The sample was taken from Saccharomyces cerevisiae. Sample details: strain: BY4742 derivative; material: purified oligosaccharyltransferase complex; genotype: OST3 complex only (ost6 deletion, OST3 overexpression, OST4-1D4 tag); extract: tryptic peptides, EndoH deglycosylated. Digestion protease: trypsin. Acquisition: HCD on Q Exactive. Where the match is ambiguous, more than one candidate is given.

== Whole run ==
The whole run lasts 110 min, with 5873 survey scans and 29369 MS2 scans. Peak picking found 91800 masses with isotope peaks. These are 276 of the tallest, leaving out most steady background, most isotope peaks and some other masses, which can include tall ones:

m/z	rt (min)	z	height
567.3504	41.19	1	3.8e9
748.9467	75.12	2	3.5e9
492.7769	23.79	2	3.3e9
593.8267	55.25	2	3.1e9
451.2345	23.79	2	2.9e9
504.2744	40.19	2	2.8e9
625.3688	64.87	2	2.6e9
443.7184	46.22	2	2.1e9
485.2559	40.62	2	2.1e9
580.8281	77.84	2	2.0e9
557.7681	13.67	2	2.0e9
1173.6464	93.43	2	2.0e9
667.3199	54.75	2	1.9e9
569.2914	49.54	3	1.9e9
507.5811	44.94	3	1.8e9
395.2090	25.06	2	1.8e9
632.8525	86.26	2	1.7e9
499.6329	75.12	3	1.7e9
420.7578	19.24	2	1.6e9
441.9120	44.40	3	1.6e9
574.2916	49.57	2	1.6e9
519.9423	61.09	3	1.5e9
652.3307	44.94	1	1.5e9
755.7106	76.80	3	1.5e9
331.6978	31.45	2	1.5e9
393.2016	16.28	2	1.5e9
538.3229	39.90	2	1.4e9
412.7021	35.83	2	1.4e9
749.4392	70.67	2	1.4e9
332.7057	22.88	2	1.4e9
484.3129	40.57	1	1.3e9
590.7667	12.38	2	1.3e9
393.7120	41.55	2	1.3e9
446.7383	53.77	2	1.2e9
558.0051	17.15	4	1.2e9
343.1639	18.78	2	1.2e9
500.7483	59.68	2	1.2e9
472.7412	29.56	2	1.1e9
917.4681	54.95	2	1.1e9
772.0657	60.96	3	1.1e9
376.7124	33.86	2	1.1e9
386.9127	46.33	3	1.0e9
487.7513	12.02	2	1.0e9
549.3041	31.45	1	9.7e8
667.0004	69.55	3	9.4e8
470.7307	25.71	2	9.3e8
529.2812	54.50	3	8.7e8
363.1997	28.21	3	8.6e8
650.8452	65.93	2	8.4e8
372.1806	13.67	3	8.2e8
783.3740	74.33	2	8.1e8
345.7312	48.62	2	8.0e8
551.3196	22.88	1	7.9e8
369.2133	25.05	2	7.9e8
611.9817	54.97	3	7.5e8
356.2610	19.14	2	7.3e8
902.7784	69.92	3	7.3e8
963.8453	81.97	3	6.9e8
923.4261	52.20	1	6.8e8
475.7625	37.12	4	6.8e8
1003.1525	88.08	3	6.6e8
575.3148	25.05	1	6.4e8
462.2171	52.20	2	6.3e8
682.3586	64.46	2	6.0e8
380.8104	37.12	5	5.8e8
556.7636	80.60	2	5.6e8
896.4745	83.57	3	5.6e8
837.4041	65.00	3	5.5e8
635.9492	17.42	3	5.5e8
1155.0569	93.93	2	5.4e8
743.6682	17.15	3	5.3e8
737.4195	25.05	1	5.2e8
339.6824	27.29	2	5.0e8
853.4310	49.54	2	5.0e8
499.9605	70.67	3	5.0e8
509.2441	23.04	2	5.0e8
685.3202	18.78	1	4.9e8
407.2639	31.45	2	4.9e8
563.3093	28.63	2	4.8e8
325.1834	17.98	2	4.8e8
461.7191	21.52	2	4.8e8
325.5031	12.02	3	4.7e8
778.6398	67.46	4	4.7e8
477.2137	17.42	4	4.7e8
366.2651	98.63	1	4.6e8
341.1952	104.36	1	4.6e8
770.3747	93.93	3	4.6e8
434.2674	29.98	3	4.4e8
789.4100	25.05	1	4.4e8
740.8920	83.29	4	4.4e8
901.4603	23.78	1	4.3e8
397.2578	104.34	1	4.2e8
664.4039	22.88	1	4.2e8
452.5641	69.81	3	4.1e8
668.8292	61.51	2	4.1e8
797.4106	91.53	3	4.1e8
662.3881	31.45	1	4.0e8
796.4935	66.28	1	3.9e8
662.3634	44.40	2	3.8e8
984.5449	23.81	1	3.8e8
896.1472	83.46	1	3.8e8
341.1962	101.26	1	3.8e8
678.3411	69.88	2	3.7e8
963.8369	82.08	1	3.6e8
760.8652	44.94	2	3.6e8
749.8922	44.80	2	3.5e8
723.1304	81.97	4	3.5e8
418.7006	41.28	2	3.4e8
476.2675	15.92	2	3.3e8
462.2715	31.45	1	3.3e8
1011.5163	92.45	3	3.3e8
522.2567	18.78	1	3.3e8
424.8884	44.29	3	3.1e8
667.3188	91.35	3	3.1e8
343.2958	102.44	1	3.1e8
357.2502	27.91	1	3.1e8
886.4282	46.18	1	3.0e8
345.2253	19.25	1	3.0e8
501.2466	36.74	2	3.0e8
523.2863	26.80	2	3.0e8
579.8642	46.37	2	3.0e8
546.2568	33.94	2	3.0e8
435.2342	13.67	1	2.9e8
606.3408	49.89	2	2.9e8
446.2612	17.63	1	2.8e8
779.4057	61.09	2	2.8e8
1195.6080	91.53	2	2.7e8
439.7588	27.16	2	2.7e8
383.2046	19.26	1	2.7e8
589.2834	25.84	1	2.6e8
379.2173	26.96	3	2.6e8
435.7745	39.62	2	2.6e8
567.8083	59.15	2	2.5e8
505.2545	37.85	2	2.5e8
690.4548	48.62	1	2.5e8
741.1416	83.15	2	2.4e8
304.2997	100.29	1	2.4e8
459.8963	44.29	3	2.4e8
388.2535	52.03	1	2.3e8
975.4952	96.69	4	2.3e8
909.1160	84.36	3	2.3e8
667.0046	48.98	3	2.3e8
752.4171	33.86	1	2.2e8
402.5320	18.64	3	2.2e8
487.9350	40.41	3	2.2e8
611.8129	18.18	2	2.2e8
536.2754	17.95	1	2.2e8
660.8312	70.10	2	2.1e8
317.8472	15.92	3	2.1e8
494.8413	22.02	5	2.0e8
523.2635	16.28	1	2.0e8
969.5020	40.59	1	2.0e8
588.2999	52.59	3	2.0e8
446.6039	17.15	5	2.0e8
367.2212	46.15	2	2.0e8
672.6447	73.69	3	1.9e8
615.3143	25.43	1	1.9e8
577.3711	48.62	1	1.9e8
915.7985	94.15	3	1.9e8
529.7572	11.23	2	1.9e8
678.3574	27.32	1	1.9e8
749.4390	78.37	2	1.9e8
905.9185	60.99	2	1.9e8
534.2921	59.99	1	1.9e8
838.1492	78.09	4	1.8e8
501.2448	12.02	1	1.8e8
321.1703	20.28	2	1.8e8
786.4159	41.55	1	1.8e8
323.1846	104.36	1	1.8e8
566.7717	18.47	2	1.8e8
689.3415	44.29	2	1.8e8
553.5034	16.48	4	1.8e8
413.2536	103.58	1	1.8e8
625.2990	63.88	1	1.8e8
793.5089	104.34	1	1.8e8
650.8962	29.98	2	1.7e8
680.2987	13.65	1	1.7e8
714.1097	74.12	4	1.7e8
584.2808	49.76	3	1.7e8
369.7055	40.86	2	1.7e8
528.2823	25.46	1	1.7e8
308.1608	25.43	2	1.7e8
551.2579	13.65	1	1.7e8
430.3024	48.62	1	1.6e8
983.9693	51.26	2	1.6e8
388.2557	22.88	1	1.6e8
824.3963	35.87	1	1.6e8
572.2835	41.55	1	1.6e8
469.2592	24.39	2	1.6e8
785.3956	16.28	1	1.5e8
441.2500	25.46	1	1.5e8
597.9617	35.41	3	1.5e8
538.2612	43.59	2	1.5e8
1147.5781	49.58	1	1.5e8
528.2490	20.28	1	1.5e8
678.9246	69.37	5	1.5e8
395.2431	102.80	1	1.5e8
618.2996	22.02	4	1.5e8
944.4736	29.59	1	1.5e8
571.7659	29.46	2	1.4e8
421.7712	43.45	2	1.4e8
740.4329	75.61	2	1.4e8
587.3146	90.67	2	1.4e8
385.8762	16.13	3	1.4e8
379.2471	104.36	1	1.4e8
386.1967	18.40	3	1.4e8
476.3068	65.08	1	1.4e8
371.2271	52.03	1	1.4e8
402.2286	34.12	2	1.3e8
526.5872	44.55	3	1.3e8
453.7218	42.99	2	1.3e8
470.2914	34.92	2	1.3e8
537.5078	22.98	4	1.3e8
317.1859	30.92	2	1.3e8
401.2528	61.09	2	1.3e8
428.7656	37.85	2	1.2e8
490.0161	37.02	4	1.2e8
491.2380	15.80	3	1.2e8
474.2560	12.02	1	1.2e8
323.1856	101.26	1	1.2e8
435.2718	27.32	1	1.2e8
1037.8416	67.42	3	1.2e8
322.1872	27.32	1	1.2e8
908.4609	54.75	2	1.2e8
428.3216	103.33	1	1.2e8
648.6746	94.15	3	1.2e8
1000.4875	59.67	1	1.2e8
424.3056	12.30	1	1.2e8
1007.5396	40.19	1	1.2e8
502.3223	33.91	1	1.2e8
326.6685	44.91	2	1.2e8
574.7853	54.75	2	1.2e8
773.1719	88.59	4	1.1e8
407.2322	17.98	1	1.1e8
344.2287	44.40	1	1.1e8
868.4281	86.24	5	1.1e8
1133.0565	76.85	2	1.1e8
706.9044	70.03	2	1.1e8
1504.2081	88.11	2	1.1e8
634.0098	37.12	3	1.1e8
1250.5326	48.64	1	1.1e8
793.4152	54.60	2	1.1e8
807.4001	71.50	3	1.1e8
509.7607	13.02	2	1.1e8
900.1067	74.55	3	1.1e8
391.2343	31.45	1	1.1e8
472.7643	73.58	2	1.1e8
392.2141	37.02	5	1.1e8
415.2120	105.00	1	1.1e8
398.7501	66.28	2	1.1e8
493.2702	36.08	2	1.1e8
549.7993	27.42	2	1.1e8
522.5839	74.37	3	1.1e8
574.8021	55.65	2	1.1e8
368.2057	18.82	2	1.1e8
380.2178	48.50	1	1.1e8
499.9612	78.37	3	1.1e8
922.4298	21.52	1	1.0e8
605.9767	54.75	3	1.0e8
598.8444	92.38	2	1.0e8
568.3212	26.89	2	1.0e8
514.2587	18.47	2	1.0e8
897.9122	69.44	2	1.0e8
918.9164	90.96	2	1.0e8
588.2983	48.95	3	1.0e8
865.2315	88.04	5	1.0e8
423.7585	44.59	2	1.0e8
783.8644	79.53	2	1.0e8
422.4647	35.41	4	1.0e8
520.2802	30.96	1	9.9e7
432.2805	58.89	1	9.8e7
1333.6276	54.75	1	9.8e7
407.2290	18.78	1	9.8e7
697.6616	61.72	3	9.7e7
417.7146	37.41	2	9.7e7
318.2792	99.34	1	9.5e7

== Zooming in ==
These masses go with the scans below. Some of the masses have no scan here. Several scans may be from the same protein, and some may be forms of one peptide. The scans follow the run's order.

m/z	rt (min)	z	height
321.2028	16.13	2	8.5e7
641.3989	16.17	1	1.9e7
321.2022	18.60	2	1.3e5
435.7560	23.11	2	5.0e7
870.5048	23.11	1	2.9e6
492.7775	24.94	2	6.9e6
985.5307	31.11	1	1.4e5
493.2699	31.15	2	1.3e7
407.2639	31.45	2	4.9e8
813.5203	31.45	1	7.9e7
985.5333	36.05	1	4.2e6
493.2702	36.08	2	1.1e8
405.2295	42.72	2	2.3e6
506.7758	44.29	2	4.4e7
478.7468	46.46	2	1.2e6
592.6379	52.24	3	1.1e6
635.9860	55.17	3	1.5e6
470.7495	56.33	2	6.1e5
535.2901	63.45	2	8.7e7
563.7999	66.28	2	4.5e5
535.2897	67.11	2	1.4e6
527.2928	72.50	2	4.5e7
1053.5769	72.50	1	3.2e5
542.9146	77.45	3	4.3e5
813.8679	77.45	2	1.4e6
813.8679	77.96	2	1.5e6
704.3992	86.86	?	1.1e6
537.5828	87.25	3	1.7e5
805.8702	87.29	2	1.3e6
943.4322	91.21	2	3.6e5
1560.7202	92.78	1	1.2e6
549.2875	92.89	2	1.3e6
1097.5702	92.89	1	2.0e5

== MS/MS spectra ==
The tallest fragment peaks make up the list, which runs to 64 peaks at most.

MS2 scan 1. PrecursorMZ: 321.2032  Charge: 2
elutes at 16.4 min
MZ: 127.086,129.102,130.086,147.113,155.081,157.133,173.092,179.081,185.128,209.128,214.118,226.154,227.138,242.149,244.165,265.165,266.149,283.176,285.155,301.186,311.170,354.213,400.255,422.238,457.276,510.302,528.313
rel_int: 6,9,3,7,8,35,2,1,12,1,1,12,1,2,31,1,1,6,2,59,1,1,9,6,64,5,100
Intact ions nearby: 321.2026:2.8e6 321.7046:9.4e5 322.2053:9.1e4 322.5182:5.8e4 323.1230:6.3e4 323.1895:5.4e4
Ions assigned: 127.09 [internal-GP-CO], 129.10 [y1-H2O+], 130.09 [y1-NH3+], 147.11 [y1+], 155.08 [internal-GP], 157.13 [a2+], 185.13 [b2+], 214.12 [internal-GVG], 226.15 [y2-H2O+], 227.14 [y2-NH3+], 242.15 [b3+], 244.17 [y2+], 283.18 [y3-H2O+], 285.16 [internal-AGVG], 301.19 [y3+], 311.17 [internal-GVGP], 400.26 [y4+], 457.28 [y5+], 528.31 [y6+]
Rank 1: LAGVGPK
Certainty: secure
Protein: Dolichyl-diphosphooligosaccharide--protein glycosyltransferase subunit 3 (OST3, P48439)

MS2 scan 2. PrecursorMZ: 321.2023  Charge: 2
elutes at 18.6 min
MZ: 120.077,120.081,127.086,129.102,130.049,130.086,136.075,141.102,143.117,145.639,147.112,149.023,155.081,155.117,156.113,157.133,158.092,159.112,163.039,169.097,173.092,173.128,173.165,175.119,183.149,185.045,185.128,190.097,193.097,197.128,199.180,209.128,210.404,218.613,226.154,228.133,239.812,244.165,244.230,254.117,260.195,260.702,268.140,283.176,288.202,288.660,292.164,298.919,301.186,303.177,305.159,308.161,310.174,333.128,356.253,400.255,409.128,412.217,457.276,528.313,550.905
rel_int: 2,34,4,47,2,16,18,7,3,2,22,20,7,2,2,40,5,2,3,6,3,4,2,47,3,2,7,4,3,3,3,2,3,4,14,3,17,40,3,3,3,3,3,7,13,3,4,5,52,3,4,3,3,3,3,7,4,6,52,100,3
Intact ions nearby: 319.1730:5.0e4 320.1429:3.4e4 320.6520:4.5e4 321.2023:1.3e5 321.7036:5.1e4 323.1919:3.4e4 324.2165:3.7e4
Same precursor as scan 1, but 2 min later. Recurring here: that scan's b2+, y1+, y2+, y3+, y4+, y5+ and y6+.
Ions assigned: 127.09 [internal-GP-CO], 129.10 [y1-H2O+], 130.09 [y1-NH3+], 147.11 [y1+], 155.08 [internal-GP], 157.13 [a2+], 185.13 [b2+], 226.15 [y2-H2O+], 228.13 [internal-AGV], 244.17 [y2+], 283.18 [y3-H2O+], 301.19 [y3+], 400.26 [y4+], 457.28 [y5+], 528.31 [y6+]
Rank 1: LAGVGPK
Certainty: secure
Protein: Dolichyl-diphosphooligosaccharide--protein glycosyltransferase subunit 3 (OST3, P48439)

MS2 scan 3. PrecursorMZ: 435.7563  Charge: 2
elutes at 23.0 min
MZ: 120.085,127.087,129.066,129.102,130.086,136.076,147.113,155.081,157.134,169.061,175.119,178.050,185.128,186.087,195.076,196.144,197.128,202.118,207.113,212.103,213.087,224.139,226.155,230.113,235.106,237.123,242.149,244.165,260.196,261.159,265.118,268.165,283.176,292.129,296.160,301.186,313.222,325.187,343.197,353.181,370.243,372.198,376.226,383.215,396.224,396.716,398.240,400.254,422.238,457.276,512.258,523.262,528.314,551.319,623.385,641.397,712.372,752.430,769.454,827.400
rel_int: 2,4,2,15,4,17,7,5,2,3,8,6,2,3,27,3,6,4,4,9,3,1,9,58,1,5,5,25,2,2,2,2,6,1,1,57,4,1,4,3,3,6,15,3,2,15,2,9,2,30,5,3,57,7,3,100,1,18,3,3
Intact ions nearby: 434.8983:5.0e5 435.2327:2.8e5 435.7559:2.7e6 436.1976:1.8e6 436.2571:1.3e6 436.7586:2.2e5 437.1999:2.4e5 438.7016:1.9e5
Relative to scan 1, this peptide measures about 229.11 Da heavier. Shared peaks include that scan's y1+, y2+, y3+, y4+, y5+ and y6+.
Ions assigned: 127.09 [internal-GP-CO], 129.07 [internal-AG], 129.10 [y1-H2O+], 130.09 [y1-NH3+], 147.11 [y1+], 155.08 [internal-GP], 157.13 [internal-LA-CO], 185.13 [internal-LA], 202.12 [a2+], 212.10 [b2-H2O+], 213.09 [b2-NH3+], 226.16 [y2-H2O+], 230.11 [b2+], 242.15 [internal-QL], 244.17 [y2+], 283.18 [y3-H2O+], 301.19 [y3+], 325.19 [b3-H2O+], 343.20 [b3+], 396.22 [b4-H2O+], 400.25 [y4+], 457.28 [y5+], 528.31 [y6+], 641.40 [y7+], 752.43 [y8-NH3+], 769.45 [y8+]
Rank 1: TQLAGVGPK
Certainty: secure
Protein: Dolichyl-diphosphooligosaccharide--protein glycosyltransferase subunit 3 (OST3, P48439)

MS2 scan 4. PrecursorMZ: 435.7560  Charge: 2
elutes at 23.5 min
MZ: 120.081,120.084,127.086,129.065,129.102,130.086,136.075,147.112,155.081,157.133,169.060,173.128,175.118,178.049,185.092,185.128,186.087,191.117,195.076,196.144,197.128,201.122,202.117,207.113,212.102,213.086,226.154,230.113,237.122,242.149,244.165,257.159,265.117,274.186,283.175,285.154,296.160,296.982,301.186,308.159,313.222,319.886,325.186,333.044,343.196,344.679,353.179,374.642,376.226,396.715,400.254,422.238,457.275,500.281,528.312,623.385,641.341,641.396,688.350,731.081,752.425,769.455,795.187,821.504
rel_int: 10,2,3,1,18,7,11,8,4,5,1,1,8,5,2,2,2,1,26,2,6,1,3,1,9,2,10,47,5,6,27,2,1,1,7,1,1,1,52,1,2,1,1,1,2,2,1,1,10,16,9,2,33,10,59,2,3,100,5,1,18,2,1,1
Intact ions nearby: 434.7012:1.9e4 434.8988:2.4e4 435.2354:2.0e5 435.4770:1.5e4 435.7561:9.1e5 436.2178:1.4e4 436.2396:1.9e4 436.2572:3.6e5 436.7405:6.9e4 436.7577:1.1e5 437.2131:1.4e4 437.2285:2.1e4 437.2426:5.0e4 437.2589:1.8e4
Same precursor as scan 3. Shared peaks include scan 3's y1+, y2+, y3+, y4+, y5+, y6+, y7+ and y8+.
Ions assigned: 127.09 [internal-GP-CO], 129.07 [internal-AG], 129.10 [y1-H2O+], 130.09 [y1-NH3+], 147.11 [y1+], 155.08 [internal-GP], 157.13 [internal-LA-CO], 185.13 [internal-LA], 202.12 [a2+], 212.10 [b2-H2O+], 213.09 [b2-NH3+], 226.15 [y2-H2O+], 230.11 [b2+], 242.15 [internal-QL], 244.17 [y2+], 283.18 [y3-H2O+], 285.15 [internal-AGVG], 301.19 [y3+], 325.19 [b3-H2O+], 343.20 [b3+], 400.25 [y4+], 457.28 [y5+], 528.31 [y6+], 641.40 [y7+], 752.43 [y8-NH3+], 769.46 [y8+]
Rank 1: TQLAGVGPK
Certainty: secure
Protein: Dolichyl-diphosphooligosaccharide--protein glycosyltransferase subunit 3 (OST3, P48439)

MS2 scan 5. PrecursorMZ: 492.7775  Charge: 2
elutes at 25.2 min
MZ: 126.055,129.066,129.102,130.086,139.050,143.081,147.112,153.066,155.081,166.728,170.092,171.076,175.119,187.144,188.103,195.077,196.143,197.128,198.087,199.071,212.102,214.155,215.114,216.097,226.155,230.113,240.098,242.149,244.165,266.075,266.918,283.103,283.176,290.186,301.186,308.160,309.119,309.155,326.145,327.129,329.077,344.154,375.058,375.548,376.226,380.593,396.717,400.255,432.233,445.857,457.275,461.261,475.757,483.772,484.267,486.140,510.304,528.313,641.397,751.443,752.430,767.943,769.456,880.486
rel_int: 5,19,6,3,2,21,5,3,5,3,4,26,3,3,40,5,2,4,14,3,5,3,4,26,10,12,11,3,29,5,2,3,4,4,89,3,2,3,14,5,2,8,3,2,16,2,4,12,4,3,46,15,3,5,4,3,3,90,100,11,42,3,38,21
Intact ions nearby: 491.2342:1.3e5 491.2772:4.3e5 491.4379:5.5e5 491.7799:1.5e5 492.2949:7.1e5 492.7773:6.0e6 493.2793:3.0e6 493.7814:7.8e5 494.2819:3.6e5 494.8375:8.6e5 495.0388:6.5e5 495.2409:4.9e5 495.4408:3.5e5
Against scan 3, the neutral mass is about 114.04 Da heavier. Recurring here: scan 3's y1+, y2+, y3+, y4+, y5+, y6+, y7+ and y8+. Shifted by that mass: scan 3's b2+ to 344.15 (b3+ here).
Ions assigned: 129.07 [internal-AG], 129.10 [y1-H2O+], 130.09 [y1-NH3+], 147.11 [y1+], 155.08 [internal-GP], 188.10 [a2+], 198.09 [b2-H2O+], 199.07 [b2-NH3+], 212.10 [internal-TQ-H2O], 214.16 [internal-QL-CO], 216.10 [b2+], 226.16 [y2-H2O+], 230.11 [internal-TQ], 242.15 [internal-QL], 244.17 [y2+], 283.18 [y3-H2O+], 301.19 [y3+], 326.15 [b3-H2O+], 327.13 [b3-NH3+], 344.15 [b3+], 400.26 [y4+], 457.28 [y5+], 483.77 [precursor-H2O++], 484.27 [precursor-NH3++], 528.31 [y6+], 641.40 [y7+], 752.43 [y8-NH3+], 769.46 [y8+]
Rank 1: NTQLAGVGPK
Certainty: secure
Protein: Dolichyl-diphosphooligosaccharide--protein glycosyltransferase subunit 3 (OST3, P48439)

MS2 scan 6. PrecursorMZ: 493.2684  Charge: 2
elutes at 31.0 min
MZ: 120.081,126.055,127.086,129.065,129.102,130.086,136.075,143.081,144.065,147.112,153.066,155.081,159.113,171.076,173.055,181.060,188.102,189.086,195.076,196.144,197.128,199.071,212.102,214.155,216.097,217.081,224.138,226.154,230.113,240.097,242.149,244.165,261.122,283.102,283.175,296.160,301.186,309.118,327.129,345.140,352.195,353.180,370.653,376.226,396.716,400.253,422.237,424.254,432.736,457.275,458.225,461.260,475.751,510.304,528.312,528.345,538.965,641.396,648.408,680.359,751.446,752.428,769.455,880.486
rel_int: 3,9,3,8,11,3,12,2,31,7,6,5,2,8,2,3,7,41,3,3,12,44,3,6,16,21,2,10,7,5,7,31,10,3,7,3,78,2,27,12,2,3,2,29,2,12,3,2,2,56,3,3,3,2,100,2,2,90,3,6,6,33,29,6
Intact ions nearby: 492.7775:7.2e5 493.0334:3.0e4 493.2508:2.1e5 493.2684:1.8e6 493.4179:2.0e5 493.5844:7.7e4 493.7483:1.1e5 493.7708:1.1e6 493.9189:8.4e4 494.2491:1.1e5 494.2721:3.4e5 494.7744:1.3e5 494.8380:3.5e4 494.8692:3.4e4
Relative to scan 5, the neutral mass is about 0.98 Da heavier. Shared peaks include that scan's y1+, y2+, y3+, y4+, y5+, y6+, y7+ and y8+. Shifted by that mass: that scan's b2+ to 217.08, b3+ to 345.14.
Ions assigned: 127.09 [internal-GP-CO], 129.07 [internal-AG], 129.10 [y1-H2O+], 130.09 [y1-NH3+], 147.11 [y1+], 155.08 [internal-GP], 189.09 [a2+], 199.07 [b2-H2O+], 212.10 [internal-TQ-H2O], 214.16 [internal-QL-CO], 217.08 [b2+], 226.15 [y2-H2O+], 230.11 [internal-TQ], 242.15 [internal-QL], 244.17 [y2+], 283.18 [y3-H2O+], 301.19 [y3+], 327.13 [b3-H2O+], 345.14 [b3+], 400.25 [y4+], 457.28 [y5+], 458.23 [b4+], 528.31 [y6+], 641.40 [y7+], 752.43 [y8-NH3+], 769.46 [y8+]
Rank 1: N[Deamidated]TQLAGVGPK
Certainty: secure
Protein: Dolichyl-diphosphooligosaccharide--protein glycosyltransferase subunit 3 (OST3, P48439)

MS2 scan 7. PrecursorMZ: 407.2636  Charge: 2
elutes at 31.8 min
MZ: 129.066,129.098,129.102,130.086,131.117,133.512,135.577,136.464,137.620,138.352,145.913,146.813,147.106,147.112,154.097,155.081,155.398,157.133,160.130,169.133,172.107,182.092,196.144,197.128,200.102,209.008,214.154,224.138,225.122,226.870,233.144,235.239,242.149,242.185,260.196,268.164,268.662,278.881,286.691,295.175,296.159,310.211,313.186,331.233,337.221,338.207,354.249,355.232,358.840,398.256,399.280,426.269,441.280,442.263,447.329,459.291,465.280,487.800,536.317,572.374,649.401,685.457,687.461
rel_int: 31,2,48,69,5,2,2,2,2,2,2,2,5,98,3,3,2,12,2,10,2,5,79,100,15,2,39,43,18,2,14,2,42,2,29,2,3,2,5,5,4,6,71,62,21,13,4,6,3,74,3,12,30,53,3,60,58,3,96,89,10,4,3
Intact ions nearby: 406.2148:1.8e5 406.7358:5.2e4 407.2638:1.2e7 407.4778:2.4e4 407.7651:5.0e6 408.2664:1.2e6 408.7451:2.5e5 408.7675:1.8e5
Ions assigned: 129.10 [y1-H2O+], 130.09 [y1-NH3+], 147.11 [y1+], 172.11 [internal-QA-CO], 200.10 [internal-QA], 214.15 [a2+], 224.14 [b2-H2O+], 225.12 [b2-NH3+], 242.15 [b2+], 242.19 [y2-H2O+], 260.20 [y2+], 286.69 [y5++], 313.19 [internal-IQA], 331.23 [y3+], 337.22 [b3-H2O+], 338.21 [b3-NH3+], 355.23 [b3+], 398.26 [precursor-H2O++], 426.27 [internal-IIQA], 441.28 [y4-H2O+], 442.26 [y4-NH3+], 459.29 [y4+], 465.28 [b4-H2O+], 536.32 [b5-H2O+], 572.37 [y5+], 649.40 [b6-H2O+], 685.46 [y6+]
Rank 1: QIIQAIK
Certainty: secure
Protein: Dolichyl-diphosphooligosaccharide--protein glycosyltransferase subunit 3 (OST3, P48439)

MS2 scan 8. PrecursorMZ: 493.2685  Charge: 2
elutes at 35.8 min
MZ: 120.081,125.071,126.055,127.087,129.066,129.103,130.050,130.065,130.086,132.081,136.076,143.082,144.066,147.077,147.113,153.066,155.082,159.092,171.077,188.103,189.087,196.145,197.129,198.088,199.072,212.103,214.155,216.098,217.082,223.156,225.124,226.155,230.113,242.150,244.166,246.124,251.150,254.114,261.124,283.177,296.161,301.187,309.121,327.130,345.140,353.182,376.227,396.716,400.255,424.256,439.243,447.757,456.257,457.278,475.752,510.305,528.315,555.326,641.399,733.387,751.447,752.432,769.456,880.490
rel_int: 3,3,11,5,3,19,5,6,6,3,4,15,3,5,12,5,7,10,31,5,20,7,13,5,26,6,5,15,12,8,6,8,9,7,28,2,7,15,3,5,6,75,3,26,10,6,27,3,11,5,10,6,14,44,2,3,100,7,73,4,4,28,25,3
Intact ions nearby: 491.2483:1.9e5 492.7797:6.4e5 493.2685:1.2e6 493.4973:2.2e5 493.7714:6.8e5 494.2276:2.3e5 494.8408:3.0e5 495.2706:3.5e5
The same precursor as scan 6, but 5 min later. Recurring here: that scan's y1+, y2+, y3+, y4+, y5+, y6+, y7+ and y8+.
Ions assigned: 127.09 [internal-GP-CO], 129.07 [internal-AG], 129.10 [y1-H2O+], 130.09 [y1-NH3+], 147.11 [y1+], 155.08 [internal-GP], 189.09 [a2+], 199.07 [b2-H2O+], 212.10 [internal-TQ-H2O], 214.16 [internal-QL-CO], 217.08 [b2+], 226.16 [y2-H2O+], 230.11 [internal-TQ], 242.15 [internal-QL], 244.17 [y2+], 283.18 [y3-H2O+], 301.19 [y3+], 327.13 [b3-H2O+], 345.14 [b3+], 400.26 [y4+], 457.28 [y5+], 528.32 [y6+], 641.40 [y7+], 752.43 [y8-NH3+], 769.46 [y8+]
Rank 1: N[Deamidated]TQLAGVGPK
Certainty: secure
Protein: Dolichyl-diphosphooligosaccharide--protein glycosyltransferase subunit 3 (OST3, P48439)

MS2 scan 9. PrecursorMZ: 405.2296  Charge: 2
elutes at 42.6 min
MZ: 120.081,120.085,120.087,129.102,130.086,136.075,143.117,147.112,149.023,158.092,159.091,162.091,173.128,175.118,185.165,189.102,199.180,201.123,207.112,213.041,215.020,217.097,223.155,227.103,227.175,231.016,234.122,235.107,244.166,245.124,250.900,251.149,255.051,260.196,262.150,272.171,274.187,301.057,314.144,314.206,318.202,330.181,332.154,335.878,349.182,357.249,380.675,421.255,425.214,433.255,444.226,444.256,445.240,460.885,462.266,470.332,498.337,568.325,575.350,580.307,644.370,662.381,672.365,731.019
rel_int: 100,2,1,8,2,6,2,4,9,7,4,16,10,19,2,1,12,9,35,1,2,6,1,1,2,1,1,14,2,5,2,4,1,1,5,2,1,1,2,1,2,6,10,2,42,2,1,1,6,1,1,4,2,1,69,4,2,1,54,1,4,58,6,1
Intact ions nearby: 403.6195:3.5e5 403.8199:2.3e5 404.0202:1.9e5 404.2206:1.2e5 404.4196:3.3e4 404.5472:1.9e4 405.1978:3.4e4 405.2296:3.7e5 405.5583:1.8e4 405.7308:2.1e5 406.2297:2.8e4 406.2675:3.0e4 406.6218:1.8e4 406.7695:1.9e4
Ions assigned: 120.08 [F immonium], 158.09 [y1-NH3+], 173.13 [internal-SI-CO], 175.12 [y1+], 199.18 [internal-II-CO], 201.12 [internal-SI], 207.11 [a2+], 217.10 [b2-H2O+], 227.18 [internal-II], 235.11 [b2+], 245.12 [y2-NH3+], 262.15 [y2+], 314.21 [internal-SII], 330.18 [b3-H2O+], 332.15 [y3-NH3+], 349.18 [y3+], 444.26 [y4-H2O+], 445.24 [y4-NH3+], 462.27 [y4+], 575.35 [y5+], 644.37 [y6-H2O+], 662.38 [y6+]
Rank 1: FSIISSR
Certainty: secure
Protein: Dolichyl-diphosphooligosaccharide--protein glycosyltransferase subunit 3 (OST3, P48439)

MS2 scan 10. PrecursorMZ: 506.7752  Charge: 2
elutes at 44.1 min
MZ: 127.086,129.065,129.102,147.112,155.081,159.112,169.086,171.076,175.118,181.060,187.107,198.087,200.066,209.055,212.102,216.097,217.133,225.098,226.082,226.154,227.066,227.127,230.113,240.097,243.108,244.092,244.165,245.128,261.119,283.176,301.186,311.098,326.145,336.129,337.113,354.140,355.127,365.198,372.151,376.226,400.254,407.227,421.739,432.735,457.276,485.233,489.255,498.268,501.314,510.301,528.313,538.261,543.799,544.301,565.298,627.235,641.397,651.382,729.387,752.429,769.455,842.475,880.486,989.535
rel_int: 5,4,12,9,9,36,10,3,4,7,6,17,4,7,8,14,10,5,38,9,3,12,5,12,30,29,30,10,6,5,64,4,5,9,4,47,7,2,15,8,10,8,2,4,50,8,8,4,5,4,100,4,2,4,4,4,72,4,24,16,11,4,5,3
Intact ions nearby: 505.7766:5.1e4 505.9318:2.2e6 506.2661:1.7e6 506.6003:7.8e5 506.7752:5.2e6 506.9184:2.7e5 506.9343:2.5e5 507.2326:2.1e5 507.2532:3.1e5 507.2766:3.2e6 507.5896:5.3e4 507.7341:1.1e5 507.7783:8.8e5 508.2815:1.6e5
Compared with scan 5, the neutral mass is about 28.00 Da heavier. Recurring here: scan 5's y1+, y2+, y3+, y4+, y5+, y6+, y7+ and y8+. Shifted by that mass: that scan's b2+ to 244.09, b3+ to 372.15.
Ions assigned: 127.09 [internal-GP-CO], 129.07 [internal-AG], 129.10 [y1-H2O+], 147.11 [y1+], 155.08 [internal-GP], 212.10 [internal-TQ-H2O], 216.10 [a2+], 226.08 [b2-H2O+], 226.15 [y2-H2O+], 227.07 [b2-NH3+], 230.11 [internal-TQ], 244.09 [b2+], 244.17 [y2+], 283.18 [y3-H2O+], 301.19 [y3+], 354.14 [b3-H2O+], 355.13 [b3-NH3+], 372.15 [b3+], 400.25 [y4+], 457.28 [y5+], 485.23 [b4+], 528.31 [y6+], 538.26 [b5-H2O+], 641.40 [y7+], 752.43 [y8-NH3+], 769.46 [y8+]
Rank 1: [Formyl]-NTQLAGVGPK
Certainty: favoured
Not ruled out: NT[Formyl]QLAGVGPK (outside chance)
Protein: Dolichyl-diphosphooligosaccharide--protein glycosyltransferase subunit 3 (OST3, P48439)

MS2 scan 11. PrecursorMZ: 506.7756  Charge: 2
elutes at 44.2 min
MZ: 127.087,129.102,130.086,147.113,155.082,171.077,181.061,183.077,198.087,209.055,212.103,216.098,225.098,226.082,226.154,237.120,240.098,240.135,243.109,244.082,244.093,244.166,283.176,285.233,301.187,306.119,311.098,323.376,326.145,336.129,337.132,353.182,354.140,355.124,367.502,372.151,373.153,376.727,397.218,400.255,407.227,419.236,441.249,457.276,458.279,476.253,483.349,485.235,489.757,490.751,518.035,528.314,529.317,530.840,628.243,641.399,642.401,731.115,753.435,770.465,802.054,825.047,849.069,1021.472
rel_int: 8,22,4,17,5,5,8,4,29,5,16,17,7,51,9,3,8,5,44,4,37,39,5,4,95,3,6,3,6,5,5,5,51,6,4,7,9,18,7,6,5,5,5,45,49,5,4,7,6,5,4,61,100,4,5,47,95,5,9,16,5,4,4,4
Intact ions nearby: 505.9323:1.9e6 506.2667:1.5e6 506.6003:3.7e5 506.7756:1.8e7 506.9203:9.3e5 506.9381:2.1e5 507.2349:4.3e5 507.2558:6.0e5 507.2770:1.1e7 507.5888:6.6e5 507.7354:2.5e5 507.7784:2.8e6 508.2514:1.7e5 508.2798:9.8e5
Compared with scan 5, this peptide measures about 28.00 Da heavier. Shared peaks include scan 5's y1+, y2+, y3+, y4+, y5+, y6+ and y7+. Moved by the same mass: that scan's b2+ to 244.09, b3+ to 372.15.
Ions assigned: 127.09 [internal-GP-CO], 129.10 [y1-H2O+], 130.09 [y1-NH3+], 147.11 [y1+], 155.08 [internal-GP], 216.10 [a2+], 226.08 [b2-H2O+], 226.15 [y2-H2O+], 244.09 [b2+], 244.17 [y2+], 283.18 [y3-H2O+], 301.19 [y3+], 354.14 [b3-H2O+], 355.12 [b3-NH3+], 372.15 [b3+], 400.26 [y4+], 457.28 [y5+], 485.24 [b4+], 528.31 [y6+], 641.40 [y7+]
Rank 1: [Formyl]-NTQLAGVGPK
Certainty: favoured
Not ruled out: NT[Formyl]QLAGVGPK (outside chance)
Protein: Dolichyl-diphosphooligosaccharide--protein glycosyltransferase subunit 3 (OST3, P48439)

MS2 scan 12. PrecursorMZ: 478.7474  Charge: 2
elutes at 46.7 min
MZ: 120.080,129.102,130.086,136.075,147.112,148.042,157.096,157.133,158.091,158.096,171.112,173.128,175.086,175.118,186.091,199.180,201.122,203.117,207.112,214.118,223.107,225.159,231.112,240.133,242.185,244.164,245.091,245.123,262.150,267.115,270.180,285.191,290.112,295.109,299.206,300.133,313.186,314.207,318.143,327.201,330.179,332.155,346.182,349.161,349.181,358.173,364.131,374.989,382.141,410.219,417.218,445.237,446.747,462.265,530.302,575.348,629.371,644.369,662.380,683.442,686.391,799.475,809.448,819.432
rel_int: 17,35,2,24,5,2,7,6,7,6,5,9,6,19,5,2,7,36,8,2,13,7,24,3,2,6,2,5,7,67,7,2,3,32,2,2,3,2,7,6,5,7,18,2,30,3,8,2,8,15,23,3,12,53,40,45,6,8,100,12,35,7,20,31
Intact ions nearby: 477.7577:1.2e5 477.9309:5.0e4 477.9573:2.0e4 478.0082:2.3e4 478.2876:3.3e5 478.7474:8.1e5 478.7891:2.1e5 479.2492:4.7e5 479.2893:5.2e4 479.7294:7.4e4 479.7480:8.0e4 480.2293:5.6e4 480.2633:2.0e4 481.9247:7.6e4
Against scan 9, this peptide measures about 147.04 Da heavier. The peaks in common include scan 9's y1+, y2+, y3+, y4+, y5+ and y6+. Moved by the same mass: scan 9's b2+ to 382.14 (b3+ here).
Ions assigned: 120.08 [F immonium], 158.09 [y1-NH3+], 173.13 [internal-SI-CO], 175.12 [y1+], 201.12 [internal-SI], 231.11 [b2-CH4SO+], 245.12 [y2-NH3+], 262.15 [y2+], 267.12 [a2+], 295.11 [b2+], 314.21 [internal-SII], 318.14 [b3-CH4SO+], 332.16 [y3-NH3+], 349.18 [y3+], 364.13 [b3-H2O+], 382.14 [b3+], 445.24 [y4-NH3+], 446.75 [precursor-CH4SO++], 462.27 [y4+], 575.35 [y5+], 644.37 [y6-H2O+], 662.38 [y6+], 809.45 [y7+]
Rank 1: M[Oxidation]FSIISSR
Certainty: secure
Protein: Dolichyl-diphosphooligosaccharide--protein glycosyltransferase subunit 3 (OST3, P48439)

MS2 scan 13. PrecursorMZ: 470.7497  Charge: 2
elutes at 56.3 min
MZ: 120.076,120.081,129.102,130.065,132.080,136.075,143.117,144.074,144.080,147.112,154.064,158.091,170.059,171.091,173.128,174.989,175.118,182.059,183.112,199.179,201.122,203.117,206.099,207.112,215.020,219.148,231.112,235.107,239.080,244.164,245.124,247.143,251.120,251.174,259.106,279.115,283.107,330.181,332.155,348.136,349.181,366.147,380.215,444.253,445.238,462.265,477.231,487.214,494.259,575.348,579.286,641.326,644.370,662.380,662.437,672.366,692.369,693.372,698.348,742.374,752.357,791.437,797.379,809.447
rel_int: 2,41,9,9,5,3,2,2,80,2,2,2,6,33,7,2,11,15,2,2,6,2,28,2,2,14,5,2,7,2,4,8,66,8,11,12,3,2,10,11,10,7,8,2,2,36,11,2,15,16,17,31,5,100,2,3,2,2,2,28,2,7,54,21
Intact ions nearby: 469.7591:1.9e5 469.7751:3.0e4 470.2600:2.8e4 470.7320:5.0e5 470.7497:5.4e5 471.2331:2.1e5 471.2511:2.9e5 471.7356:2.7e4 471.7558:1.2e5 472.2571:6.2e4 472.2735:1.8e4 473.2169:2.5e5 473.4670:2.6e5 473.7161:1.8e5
Against scan 12, the neutral mass is about 16.00 Da lighter. Recurring here: scan 12's y1+, y3+, y4+, y5+, y6+ and y7+. Shifted by that mass: scan 12's b2+ to 279.12, b3+ to 366.15.
Ions assigned: 120.08 [F immonium], 158.09 [y1-NH3+], 173.13 [internal-SI-CO], 175.12 [y1+], 183.11 [internal-SI-H2O], 201.12 [internal-SI], 207.11 [internal-FS-CO], 235.11 [internal-FS], 245.12 [y2-NH3+], 251.12 [a2+], 279.12 [b2+], 332.16 [y3-NH3+], 348.14 [b3-H2O+], 349.18 [y3+], 366.15 [b3+], 444.25 [y4-H2O+], 445.24 [y4-NH3+], 462.27 [y4+], 575.35 [y5+], 644.37 [y6-H2O+], 662.38 [y6+], 791.44 [y7-H2O+], 809.45 [y7+]
Rank 1: MFSIISSR
Certainty: secure
Protein: Dolichyl-diphosphooligosaccharide--protein glycosyltransferase subunit 3 (OST3, P48439)

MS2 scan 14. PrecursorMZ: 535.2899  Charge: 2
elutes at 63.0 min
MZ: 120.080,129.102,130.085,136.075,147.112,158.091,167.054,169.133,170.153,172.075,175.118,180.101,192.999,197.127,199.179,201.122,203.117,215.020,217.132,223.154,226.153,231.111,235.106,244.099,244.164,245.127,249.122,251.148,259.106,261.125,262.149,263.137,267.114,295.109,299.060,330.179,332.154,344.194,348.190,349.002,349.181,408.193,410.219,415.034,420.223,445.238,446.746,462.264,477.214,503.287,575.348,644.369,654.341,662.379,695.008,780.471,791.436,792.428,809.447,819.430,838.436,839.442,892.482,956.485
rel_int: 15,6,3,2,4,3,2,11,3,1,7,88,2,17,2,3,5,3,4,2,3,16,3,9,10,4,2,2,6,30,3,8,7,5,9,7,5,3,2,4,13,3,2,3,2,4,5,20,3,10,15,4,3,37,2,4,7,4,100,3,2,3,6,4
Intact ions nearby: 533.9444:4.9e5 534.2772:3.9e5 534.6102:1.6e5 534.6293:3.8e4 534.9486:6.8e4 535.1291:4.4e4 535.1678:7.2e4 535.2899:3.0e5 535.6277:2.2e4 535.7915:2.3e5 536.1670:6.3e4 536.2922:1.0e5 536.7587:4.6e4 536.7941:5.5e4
Compared with scan 12, this peptide measures about 113.08 Da heavier. Shared peaks include scan 12's y1+, y2+, y3+, y4+, y5+, y6+ and y7+. Moved by the same mass: scan 12's b2+ to 408.19 (b3+ here).
Ions assigned: 120.08 [F immonium], 158.09 [y1-NH3+], 175.12 [y1+], 197.13 [b2-CH4SO+], 201.12 [internal-SI], 235.11 [internal-FS], 261.13 [b2+], 262.15 [y2+], 267.11 [internal-M[Oxidation]F-CO], 295.11 [internal-M[Oxidation]F], 330.18 [internal-FSI-H2O], 332.15 [y3-NH3+], 344.19 [b3-CH4SO+], 348.19 [internal-FSI], 349.18 [y3+], 408.19 [b3+], 445.24 [y4-NH3+], 462.26 [y4+], 477.21 [b4-H2O+], 503.29 [precursor-CH4SO++], 575.35 [y5+], 644.37 [y6-H2O+], 662.38 [y6+], 791.44 [y7-H2O+], 792.43 [y7-NH3+], 809.45 [y7+], 892.48 [y8-CH4SO+], 956.49 [y8+]
Rank 1: LM[Oxidation]FSIISSR
Certainty: secure
Protein: Dolichyl-diphosphooligosaccharide--protein glycosyltransferase subunit 3 (OST3, P48439)

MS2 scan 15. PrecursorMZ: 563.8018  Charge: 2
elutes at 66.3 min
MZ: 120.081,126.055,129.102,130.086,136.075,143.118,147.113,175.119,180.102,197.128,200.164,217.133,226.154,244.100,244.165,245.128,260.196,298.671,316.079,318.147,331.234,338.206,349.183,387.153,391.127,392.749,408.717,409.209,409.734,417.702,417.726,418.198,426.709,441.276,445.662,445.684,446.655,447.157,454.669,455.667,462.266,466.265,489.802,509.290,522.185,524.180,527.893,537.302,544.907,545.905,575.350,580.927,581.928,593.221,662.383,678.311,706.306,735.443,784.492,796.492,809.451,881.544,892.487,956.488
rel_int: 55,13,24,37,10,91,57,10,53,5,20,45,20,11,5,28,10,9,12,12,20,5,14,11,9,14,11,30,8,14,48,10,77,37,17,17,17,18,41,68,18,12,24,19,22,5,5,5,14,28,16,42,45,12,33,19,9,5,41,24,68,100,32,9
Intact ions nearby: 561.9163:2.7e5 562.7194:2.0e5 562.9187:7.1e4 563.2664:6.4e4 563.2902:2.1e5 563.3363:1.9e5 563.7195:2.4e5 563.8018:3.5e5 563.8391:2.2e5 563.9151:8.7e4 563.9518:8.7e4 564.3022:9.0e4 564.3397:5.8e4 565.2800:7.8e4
Compared with scan 14, the neutral mass is about 57.02 Da heavier. Shared peaks include scan 14's y1+, y3+, y4+, y5+, y6+, y7+ and y8+. Moved by the same mass: scan 14's b2+ to 318.15.
Ions assigned: 120.08 [F immonium], 143.12 [a1+], 175.12 [y1+], 318.15 [b2+], 349.18 [y3+], 462.27 [y4+], 575.35 [y5+], 662.38 [y6+], 809.45 [y7+], 892.49 [y8-CH4SO+], 956.49 [y8+]
Rank 1: [Carbamidomethyl]-LM[Oxidation]FSIISSR
Certainty: favoured
Protein: Dolichyl-diphosphooligosaccharide--protein glycosyltransferase subunit 3 (OST3, P48439), if the peptide is right

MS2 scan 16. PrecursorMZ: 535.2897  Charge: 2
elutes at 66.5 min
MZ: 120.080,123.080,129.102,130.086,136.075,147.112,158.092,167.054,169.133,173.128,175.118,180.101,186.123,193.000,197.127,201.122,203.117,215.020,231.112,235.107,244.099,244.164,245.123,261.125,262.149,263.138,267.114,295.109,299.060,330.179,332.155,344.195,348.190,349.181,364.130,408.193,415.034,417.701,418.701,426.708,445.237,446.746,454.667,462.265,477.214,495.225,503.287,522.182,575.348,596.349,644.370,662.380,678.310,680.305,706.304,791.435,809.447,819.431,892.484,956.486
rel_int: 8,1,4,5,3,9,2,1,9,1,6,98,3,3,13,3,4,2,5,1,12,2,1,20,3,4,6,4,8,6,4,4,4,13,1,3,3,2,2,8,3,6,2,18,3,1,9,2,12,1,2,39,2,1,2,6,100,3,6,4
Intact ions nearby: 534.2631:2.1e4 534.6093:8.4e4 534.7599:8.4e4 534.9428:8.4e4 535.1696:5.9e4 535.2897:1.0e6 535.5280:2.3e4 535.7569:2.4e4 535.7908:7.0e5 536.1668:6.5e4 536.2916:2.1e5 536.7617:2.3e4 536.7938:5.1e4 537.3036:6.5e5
The same precursor as scan 14, but 3 min later. The peaks in common include that scan's y1+, y2+, y3+, y4+, y5+, y6+, y7+ and y8+.
Ions assigned: 120.08 [F immonium], 158.09 [y1-NH3+], 173.13 [internal-SI-CO], 175.12 [y1+], 197.13 [b2-CH4SO+], 201.12 [internal-SI], 235.11 [internal-FS], 245.12 [y2-NH3+], 261.13 [b2+], 262.15 [y2+], 267.11 [internal-M[Oxidation]F-CO], 295.11 [internal-M[Oxidation]F], 330.18 [internal-FSI-H2O], 332.16 [y3-NH3+], 344.20 [b3-CH4SO+], 348.19 [internal-FSI], 349.18 [y3+], 408.19 [b3+], 445.24 [y4-NH3+], 462.27 [y4+], 477.21 [b4-H2O+], 495.23 [b4+], 503.29 [precursor-CH4SO++], 575.35 [y5+], 644.37 [y6-H2O+], 662.38 [y6+], 791.44 [y7-H2O+], 809.45 [y7+], 892.48 [y8-CH4SO+], 956.49 [y8+]
Rank 1: LM[Oxidation]FSIISSR
Certainty: secure
Protein: Dolichyl-diphosphooligosaccharide--protein glycosyltransferase subunit 3 (OST3, P48439)

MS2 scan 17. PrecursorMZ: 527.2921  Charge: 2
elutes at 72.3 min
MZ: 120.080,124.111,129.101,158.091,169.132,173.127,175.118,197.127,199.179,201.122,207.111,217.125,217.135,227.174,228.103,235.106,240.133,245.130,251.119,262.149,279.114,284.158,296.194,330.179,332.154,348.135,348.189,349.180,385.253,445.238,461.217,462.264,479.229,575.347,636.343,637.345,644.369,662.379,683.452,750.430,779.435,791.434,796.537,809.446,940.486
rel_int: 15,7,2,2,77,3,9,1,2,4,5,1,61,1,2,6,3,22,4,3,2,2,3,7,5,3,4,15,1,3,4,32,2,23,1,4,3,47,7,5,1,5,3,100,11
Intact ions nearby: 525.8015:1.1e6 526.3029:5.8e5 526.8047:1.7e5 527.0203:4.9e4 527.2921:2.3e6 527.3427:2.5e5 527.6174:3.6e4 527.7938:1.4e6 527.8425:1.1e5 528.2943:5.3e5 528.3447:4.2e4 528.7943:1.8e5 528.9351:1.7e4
Compared with scan 16, this peptide measures about 16.00 Da lighter. Shared peaks include that scan's y1+, y2+, y3+, y4+, y5+, y6+ and y7+. Shifted by that mass: scan 16's b2+ to 245.13, b4+ to 479.23, y8+ to 940.49.
Ions assigned: 120.08 [F immonium], 158.09 [y1-NH3+], 173.13 [internal-SI-CO], 175.12 [y1+], 199.18 [internal-II-CO], 201.12 [internal-SI], 207.11 [internal-FS-CO], 217.14 [a2+], 227.17 [internal-II], 235.11 [internal-FS], 245.13 [b2+], 251.12 [internal-MF-CO], 262.15 [y2+], 279.11 [internal-MF], 330.18 [internal-FSI-H2O], 332.15 [y3-NH3+], 348.19 [internal-FSI], 349.18 [y3+], 445.24 [y4-NH3+], 461.22 [b4-H2O+], 462.26 [y4+], 479.23 [b4+], 575.35 [y5+], 644.37 [y6-H2O+], 662.38 [y6+], 791.43 [y7-H2O+], 809.45 [y7+], 940.49 [y8+]
Rank 1: LMFSIISSR
Certainty: secure
Protein: Dolichyl-diphosphooligosaccharide--protein glycosyltransferase subunit 3 (OST3, P48439)

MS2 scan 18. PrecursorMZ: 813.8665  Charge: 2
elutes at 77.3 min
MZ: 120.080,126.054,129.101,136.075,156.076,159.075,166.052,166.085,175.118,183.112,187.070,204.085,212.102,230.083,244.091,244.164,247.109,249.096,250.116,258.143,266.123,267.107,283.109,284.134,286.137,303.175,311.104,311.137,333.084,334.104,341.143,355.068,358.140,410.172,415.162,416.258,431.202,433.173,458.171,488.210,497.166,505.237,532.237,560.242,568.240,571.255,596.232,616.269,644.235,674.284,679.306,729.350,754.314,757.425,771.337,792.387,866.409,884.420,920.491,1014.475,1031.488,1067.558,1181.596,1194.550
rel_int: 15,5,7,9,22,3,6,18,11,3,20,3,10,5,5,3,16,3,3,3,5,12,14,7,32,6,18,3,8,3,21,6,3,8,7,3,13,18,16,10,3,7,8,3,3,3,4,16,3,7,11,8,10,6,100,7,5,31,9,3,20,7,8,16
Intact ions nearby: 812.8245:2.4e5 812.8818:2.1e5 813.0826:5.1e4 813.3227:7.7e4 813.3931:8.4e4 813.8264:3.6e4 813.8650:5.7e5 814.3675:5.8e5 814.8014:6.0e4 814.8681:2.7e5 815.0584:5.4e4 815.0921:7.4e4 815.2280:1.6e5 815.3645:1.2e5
Ions assigned: 120.08 [F immonium], 136.08 [Y immonium], 156.08 [y1+], 159.08 [a2+], 187.07 [b2+], 212.10 [internal-PN], 244.09 [internal-NE], 247.11 [internal-VM[Oxidation]], 258.14 [a3+], 266.12 [y2-H2O+], 267.11 [y2-NH3+], 283.11 [internal-M[Oxidation]Y-CO], 284.13 [y2+], 286.14 [b3+], 311.10 [internal-M[Oxidation]Y], 311.14 [internal-YF], 341.14 [internal-PNE], 410.17 [internal-VM[Oxidation]Y], 415.16 [b4-H2O+], 431.20 [y3+], 433.17 [b4+], 458.17 [internal-M[Oxidation]YF], 488.21 [internal-PNEF], 532.24 [b5-CH4SO+], 560.24 [y4+], 568.24 [a5+], 571.26 [internal-M[Oxidation]YFL], 596.23 [b5+], 616.27 [internal-PNEFQ], 674.28 [y5+], 679.31 [b6-CH4SO+], 754.31 [y6-NH3+], 771.34 [y6+], 792.39 [b7-CH4SO+], 866.41 [y7-H2O+], 884.42 [y7+], 1031.49 [y8+], 1194.55 [y9+]
Rank 1: GEVM[Oxidation]YFLPNEFQH
Certainty: secure
Protein: Dolichyl-diphosphooligosaccharide--protein glycosyltransferase subunit 3 (OST3, P48439)

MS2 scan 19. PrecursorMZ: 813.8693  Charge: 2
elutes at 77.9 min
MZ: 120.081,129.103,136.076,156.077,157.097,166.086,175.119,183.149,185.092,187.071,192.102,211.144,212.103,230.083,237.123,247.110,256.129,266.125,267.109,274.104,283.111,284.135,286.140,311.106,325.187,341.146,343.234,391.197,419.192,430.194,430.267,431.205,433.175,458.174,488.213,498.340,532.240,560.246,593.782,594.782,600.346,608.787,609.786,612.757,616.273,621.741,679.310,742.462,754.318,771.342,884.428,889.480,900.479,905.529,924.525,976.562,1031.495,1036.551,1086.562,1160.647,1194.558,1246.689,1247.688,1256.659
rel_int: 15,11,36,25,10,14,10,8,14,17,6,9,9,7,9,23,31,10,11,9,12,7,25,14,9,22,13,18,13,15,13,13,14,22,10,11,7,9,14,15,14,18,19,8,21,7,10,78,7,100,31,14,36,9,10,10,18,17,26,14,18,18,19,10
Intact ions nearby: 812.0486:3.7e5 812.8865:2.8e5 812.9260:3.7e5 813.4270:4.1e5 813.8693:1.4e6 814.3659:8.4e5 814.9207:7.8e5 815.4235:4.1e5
The same precursor as scan 18. The peaks in common include that scan's y1+, y2+, y3+, y4+, y6+, y7+, y8+ and y9+.
Ions assigned: 120.08 [F immonium], 136.08 [Y immonium], 156.08 [y1+], 187.07 [b2+], 266.13 [y2-H2O+], 267.11 [y2-NH3+], 284.14 [y2+], 286.14 [b3+], 325.19 [internal-LPN], 341.15 [internal-PNE], 431.21 [y3+], 433.18 [b4+], 458.17 [internal-M[Oxidation]YF], 488.21 [internal-PNEF], 532.24 [b5-CH4SO+], 560.25 [y4+], 616.27 [internal-PNEFQ], 679.31 [b6-CH4SO+], 754.32 [y6-NH3+], 771.34 [y6+], 884.43 [y7+], 1031.50 [y8+], 1194.56 [y9+]
Rank 1: GEVM[Oxidation]YFLPNEFQH
Certainty: secure
Protein: Dolichyl-diphosphooligosaccharide--protein glycosyltransferase subunit 3 (OST3, P48439)

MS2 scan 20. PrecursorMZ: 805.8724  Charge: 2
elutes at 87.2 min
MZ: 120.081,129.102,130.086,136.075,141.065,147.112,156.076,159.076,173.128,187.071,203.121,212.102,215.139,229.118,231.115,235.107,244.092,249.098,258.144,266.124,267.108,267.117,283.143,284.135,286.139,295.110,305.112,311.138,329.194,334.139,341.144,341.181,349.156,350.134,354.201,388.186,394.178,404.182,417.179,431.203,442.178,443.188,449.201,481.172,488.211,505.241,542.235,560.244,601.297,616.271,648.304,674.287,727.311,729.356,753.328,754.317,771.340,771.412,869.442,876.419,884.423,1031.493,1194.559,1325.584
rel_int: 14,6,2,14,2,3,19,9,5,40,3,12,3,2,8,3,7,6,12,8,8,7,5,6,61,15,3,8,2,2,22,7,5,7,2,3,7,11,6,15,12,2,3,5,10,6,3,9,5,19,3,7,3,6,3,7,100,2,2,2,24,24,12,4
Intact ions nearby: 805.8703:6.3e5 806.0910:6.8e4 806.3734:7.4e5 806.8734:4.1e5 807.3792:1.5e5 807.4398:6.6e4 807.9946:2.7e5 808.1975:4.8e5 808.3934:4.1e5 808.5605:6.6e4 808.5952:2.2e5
Compared with scan 18, this peptide measures about 15.99 Da lighter. Shared peaks include that scan's y2+, y3+, y4+, y5+, y6+, y7+, y8+ and y9+. Shifted by that mass: scan 18's b4+ to 417.18.
Ions assigned: 120.08 [F immonium], 136.08 [Y immonium], 156.08 [y1+], 159.08 [a2+], 187.07 [b2+], 203.12 [internal-VM-CO], 212.10 [internal-PN], 229.12 [internal-EV], 231.12 [internal-VM], 244.09 [internal-NE], 258.14 [a3+], 266.12 [y2-H2O+], 267.11 [y2-NH3+], 267.12 [internal-MY-CO], 283.14 [internal-YF-CO], 284.14 [y2+], 286.14 [b3+], 295.11 [internal-MY], 311.14 [internal-YF], 341.14 [internal-PNE], 394.18 [internal-VMY], 417.18 [b4+], 431.20 [y3+], 442.18 [internal-MYF], 488.21 [internal-PNEF], 542.24 [y4-H2O+], 560.24 [y4+], 616.27 [internal-PNEFQ], 674.29 [y5+], 727.31 [b6+], 753.33 [y6-H2O+], 754.32 [y6-NH3+], 771.34 [y6+], 884.42 [y7+], 1031.49 [y8+], 1194.56 [y9+], 1325.58 [y10+]
Rank 1: GEVMYFLPNEFQH
Certainty: secure
Protein: Dolichyl-diphosphooligosaccharide--protein glycosyltransferase subunit 3 (OST3, P48439)

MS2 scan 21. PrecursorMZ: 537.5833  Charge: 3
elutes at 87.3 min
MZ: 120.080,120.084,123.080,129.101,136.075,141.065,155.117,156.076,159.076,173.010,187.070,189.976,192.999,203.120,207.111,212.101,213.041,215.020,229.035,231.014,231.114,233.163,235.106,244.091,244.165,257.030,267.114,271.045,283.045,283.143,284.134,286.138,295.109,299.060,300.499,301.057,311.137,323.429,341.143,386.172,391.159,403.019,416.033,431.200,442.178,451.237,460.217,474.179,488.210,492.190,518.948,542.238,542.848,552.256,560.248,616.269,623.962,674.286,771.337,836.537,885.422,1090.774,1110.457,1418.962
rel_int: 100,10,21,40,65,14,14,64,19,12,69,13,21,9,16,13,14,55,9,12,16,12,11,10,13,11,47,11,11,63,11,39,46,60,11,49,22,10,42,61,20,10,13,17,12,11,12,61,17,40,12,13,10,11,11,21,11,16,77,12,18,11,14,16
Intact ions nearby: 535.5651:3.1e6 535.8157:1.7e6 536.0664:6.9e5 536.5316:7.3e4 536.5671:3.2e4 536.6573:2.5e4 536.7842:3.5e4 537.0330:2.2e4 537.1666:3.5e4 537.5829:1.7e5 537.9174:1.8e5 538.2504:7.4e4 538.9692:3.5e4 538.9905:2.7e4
The same neutral mass as scan 20, at another charge and at about the same time. Recurring here: that scan's b2+, b3+, y1+, y2+, y3+, y4+, y5+ and y6+.
Ions assigned: 120.08 [F immonium], 136.08 [Y immonium], 156.08 [y1+], 159.08 [a2+], 187.07 [b2+], 284.13 [y2+], 286.14 [b3+], 341.14 [internal-PNE], 386.17 [y6++], 391.16 [internal-NEF], 431.20 [y3+], 442.18 [internal-MYF], 488.21 [internal-PNEF], 542.24 [y4-H2O+], 560.25 [y4+], 616.27 [internal-PNEFQ], 674.29 [y5+], 771.34 [y6+]
Rank 1: GEVMYFLPNEFQH
Certainty: secure
Protein: Dolichyl-diphosphooligosaccharide--protein glycosyltransferase subunit 3 (OST3, P48439)

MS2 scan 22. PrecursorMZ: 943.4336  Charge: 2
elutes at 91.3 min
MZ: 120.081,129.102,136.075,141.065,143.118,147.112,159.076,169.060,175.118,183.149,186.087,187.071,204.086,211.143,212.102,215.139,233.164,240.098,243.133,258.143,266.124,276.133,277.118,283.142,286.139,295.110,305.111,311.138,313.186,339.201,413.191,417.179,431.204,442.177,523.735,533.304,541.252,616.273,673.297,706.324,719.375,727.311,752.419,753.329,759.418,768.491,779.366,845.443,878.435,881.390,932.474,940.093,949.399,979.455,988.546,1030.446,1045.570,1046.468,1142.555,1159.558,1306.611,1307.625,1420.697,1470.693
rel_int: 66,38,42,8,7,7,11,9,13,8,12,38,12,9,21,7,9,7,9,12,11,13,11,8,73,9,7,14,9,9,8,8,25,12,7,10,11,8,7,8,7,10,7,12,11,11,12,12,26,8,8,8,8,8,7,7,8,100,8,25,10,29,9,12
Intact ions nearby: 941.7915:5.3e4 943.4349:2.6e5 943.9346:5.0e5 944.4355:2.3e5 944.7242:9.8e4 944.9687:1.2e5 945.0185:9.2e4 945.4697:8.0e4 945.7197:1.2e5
Relative to scan 20, this peptide measures about 275.12 Da heavier. The peaks in common include that scan's b2+, b3+, b4+ and b6+. Moved by the same mass: scan 20's y1+ to 431.20 (y3+ here), y3+ to 706.32 (y5+ here), y5+ to 949.40 (y7+ here), y6+ to 1046.47 (y8+ here), y7+ to 1159.56 (y9+ here).
Ions assigned: 120.08 [F immonium], 136.08 [Y immonium], 159.08 [a2+], 169.06 [b2-H2O+], 183.15 [internal-LP-CO], 187.07 [b2+], 211.14 [internal-LP], 212.10 [internal-PN], 258.14 [a3+], 266.12 [internal-QH], 276.13 [y2-H2O+], 277.12 [y2-NH3+], 283.14 [internal-YF-CO], 286.14 [b3+], 295.11 [internal-MY], 311.14 [internal-YF], 413.19 [y3-H2O+], 417.18 [b4+], 431.20 [y3+], 442.18 [internal-MYF], 523.74 [y8++], 541.25 [y4-H2O+], 616.27 [internal-PNEFQ], 706.32 [y5+], 727.31 [b6+], 753.33 [internal-PNEFQH], 949.40 [y7+], 1046.47 [y8+], 1159.56 [y9+], 1306.61 [y10+]
Rank 1: GEVMYFLPNEFQHQF
Certainty: secure
Protein: Dolichyl-diphosphooligosaccharide--protein glycosyltransferase subunit 3 (OST3, P48439)

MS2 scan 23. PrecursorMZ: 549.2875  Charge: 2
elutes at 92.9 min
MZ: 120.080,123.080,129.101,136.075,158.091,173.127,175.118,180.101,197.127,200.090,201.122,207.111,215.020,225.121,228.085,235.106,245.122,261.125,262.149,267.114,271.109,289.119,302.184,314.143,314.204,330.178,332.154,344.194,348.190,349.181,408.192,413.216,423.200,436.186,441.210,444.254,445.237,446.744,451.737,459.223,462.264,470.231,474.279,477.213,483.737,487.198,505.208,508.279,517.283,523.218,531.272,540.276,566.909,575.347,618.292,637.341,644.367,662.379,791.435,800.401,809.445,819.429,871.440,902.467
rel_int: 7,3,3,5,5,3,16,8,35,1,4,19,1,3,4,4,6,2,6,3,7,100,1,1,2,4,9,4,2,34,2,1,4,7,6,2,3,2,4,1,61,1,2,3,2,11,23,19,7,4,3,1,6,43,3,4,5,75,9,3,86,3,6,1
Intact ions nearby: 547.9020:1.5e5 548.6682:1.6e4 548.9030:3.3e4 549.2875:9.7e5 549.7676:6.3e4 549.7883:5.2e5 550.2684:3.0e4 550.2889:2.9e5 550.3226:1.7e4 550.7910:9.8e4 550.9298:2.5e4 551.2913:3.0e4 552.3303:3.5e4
Relative to scan 14, the neutral mass is about 28.00 Da heavier. The peaks in common include scan 14's y1+, y2+, y3+, y4+, y5+, y6+ and y7+. Shifted by that mass: scan 14's b2+ to 289.12, b3+ to 436.19.
Ions assigned: 120.08 [F immonium], 158.09 [y1-NH3+], 173.13 [internal-SI-CO], 175.12 [y1+], 201.12 [internal-SI], 207.11 [internal-FS-CO], 225.12 [b2-CH4SO+], 235.11 [internal-FS], 245.12 [y2-NH3+], 261.13 [a2+], 262.15 [y2+], 271.11 [b2-H2O+], 289.12 [b2+], 314.20 [internal-SII], 330.18 [internal-FSI-H2O], 332.15 [y3-NH3+], 348.19 [internal-FSI], 349.18 [y3+], 408.19 [a3+], 436.19 [b3+], 444.25 [y4-H2O+], 445.24 [y4-NH3+], 459.22 [b4-CH4SO+], 462.26 [y4+], 470.23 [y8-NH3++], 505.21 [b4-H2O+], 517.28 [precursor-CH4SO++], 523.22 [b4+], 540.28 [precursor-H2O++], 575.35 [y5+], 618.29 [b5-H2O+], 644.37 [y6-H2O+], 662.38 [y6+], 791.44 [y7-H2O+], 809.45 [y7+]
Rank 1: [Formyl]-LM[Oxidation]FSIISSR
Certainty: probable
Protein: Dolichyl-diphosphooligosaccharide--protein glycosyltransferase subunit 3 (OST3, P48439)

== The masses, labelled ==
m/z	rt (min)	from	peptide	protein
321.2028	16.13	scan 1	LAGVGPK	OST3
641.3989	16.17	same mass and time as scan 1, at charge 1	LAGVGPK	OST3
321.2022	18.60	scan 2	LAGVGPK	OST3
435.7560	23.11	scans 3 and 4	TQLAGVGPK	OST3
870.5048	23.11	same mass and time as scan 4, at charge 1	TQLAGVGPK	OST3
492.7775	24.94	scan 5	NTQLAGVGPK	OST3
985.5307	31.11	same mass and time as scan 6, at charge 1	N[Deamidated]TQLAGVGPK	OST3
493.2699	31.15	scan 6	N[Deamidated]TQLAGVGPK	OST3
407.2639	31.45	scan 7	QIIQAIK	OST3
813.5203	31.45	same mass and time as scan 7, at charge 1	QIIQAIK	OST3
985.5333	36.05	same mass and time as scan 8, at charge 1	N[Deamidated]TQLAGVGPK	OST3
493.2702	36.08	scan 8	N[Deamidated]TQLAGVGPK	OST3
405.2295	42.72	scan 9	FSIISSR	OST3
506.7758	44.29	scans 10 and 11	[Formyl]-NTQLAGVGPK (site uncertain)	OST3
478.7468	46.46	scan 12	M[Oxidation]FSIISSR	OST3
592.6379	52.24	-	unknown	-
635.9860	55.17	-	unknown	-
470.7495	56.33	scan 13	MFSIISSR	OST3
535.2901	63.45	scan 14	LM[Oxidation]FSIISSR	OST3
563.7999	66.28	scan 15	[Carbamidomethyl]-LM[Oxidation]FSIISSR (uncertain)	OST3, if the peptide is right
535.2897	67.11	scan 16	LM[Oxidation]FSIISSR	OST3
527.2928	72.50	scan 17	LMFSIISSR	OST3
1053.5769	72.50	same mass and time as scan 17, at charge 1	LMFSIISSR	OST3
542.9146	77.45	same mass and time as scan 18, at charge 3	GEVM[Oxidation]YFLPNEFQH	OST3
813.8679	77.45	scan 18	GEVM[Oxidation]YFLPNEFQH	OST3
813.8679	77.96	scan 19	GEVM[Oxidation]YFLPNEFQH	OST3
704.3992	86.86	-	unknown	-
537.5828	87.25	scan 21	GEVMYFLPNEFQH	OST3
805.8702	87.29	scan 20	GEVMYFLPNEFQH	OST3
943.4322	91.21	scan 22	GEVMYFLPNEFQHQF	OST3
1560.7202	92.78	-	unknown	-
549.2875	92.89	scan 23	[Formyl]-LM[Oxidation]FSIISSR	OST3
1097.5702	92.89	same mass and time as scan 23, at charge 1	[Formyl]-LM[Oxidation]FSIISSR	OST3

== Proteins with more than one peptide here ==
- Scans 1, 2, 3, 4, 5, 6, 7, 8, 9, 10, 11, 12, 13, 14, 16, 17, 18, 19, 20, 21, 22 and 23: 9 peptides of Dolichyl-diphosphooligosaccharide--protein glycosyltransferase subunit 3 (OST3, P48439). These scans cover residues 164-170, 209-217 and 242-266 of its 350 residues. Scan 15 may belong here too.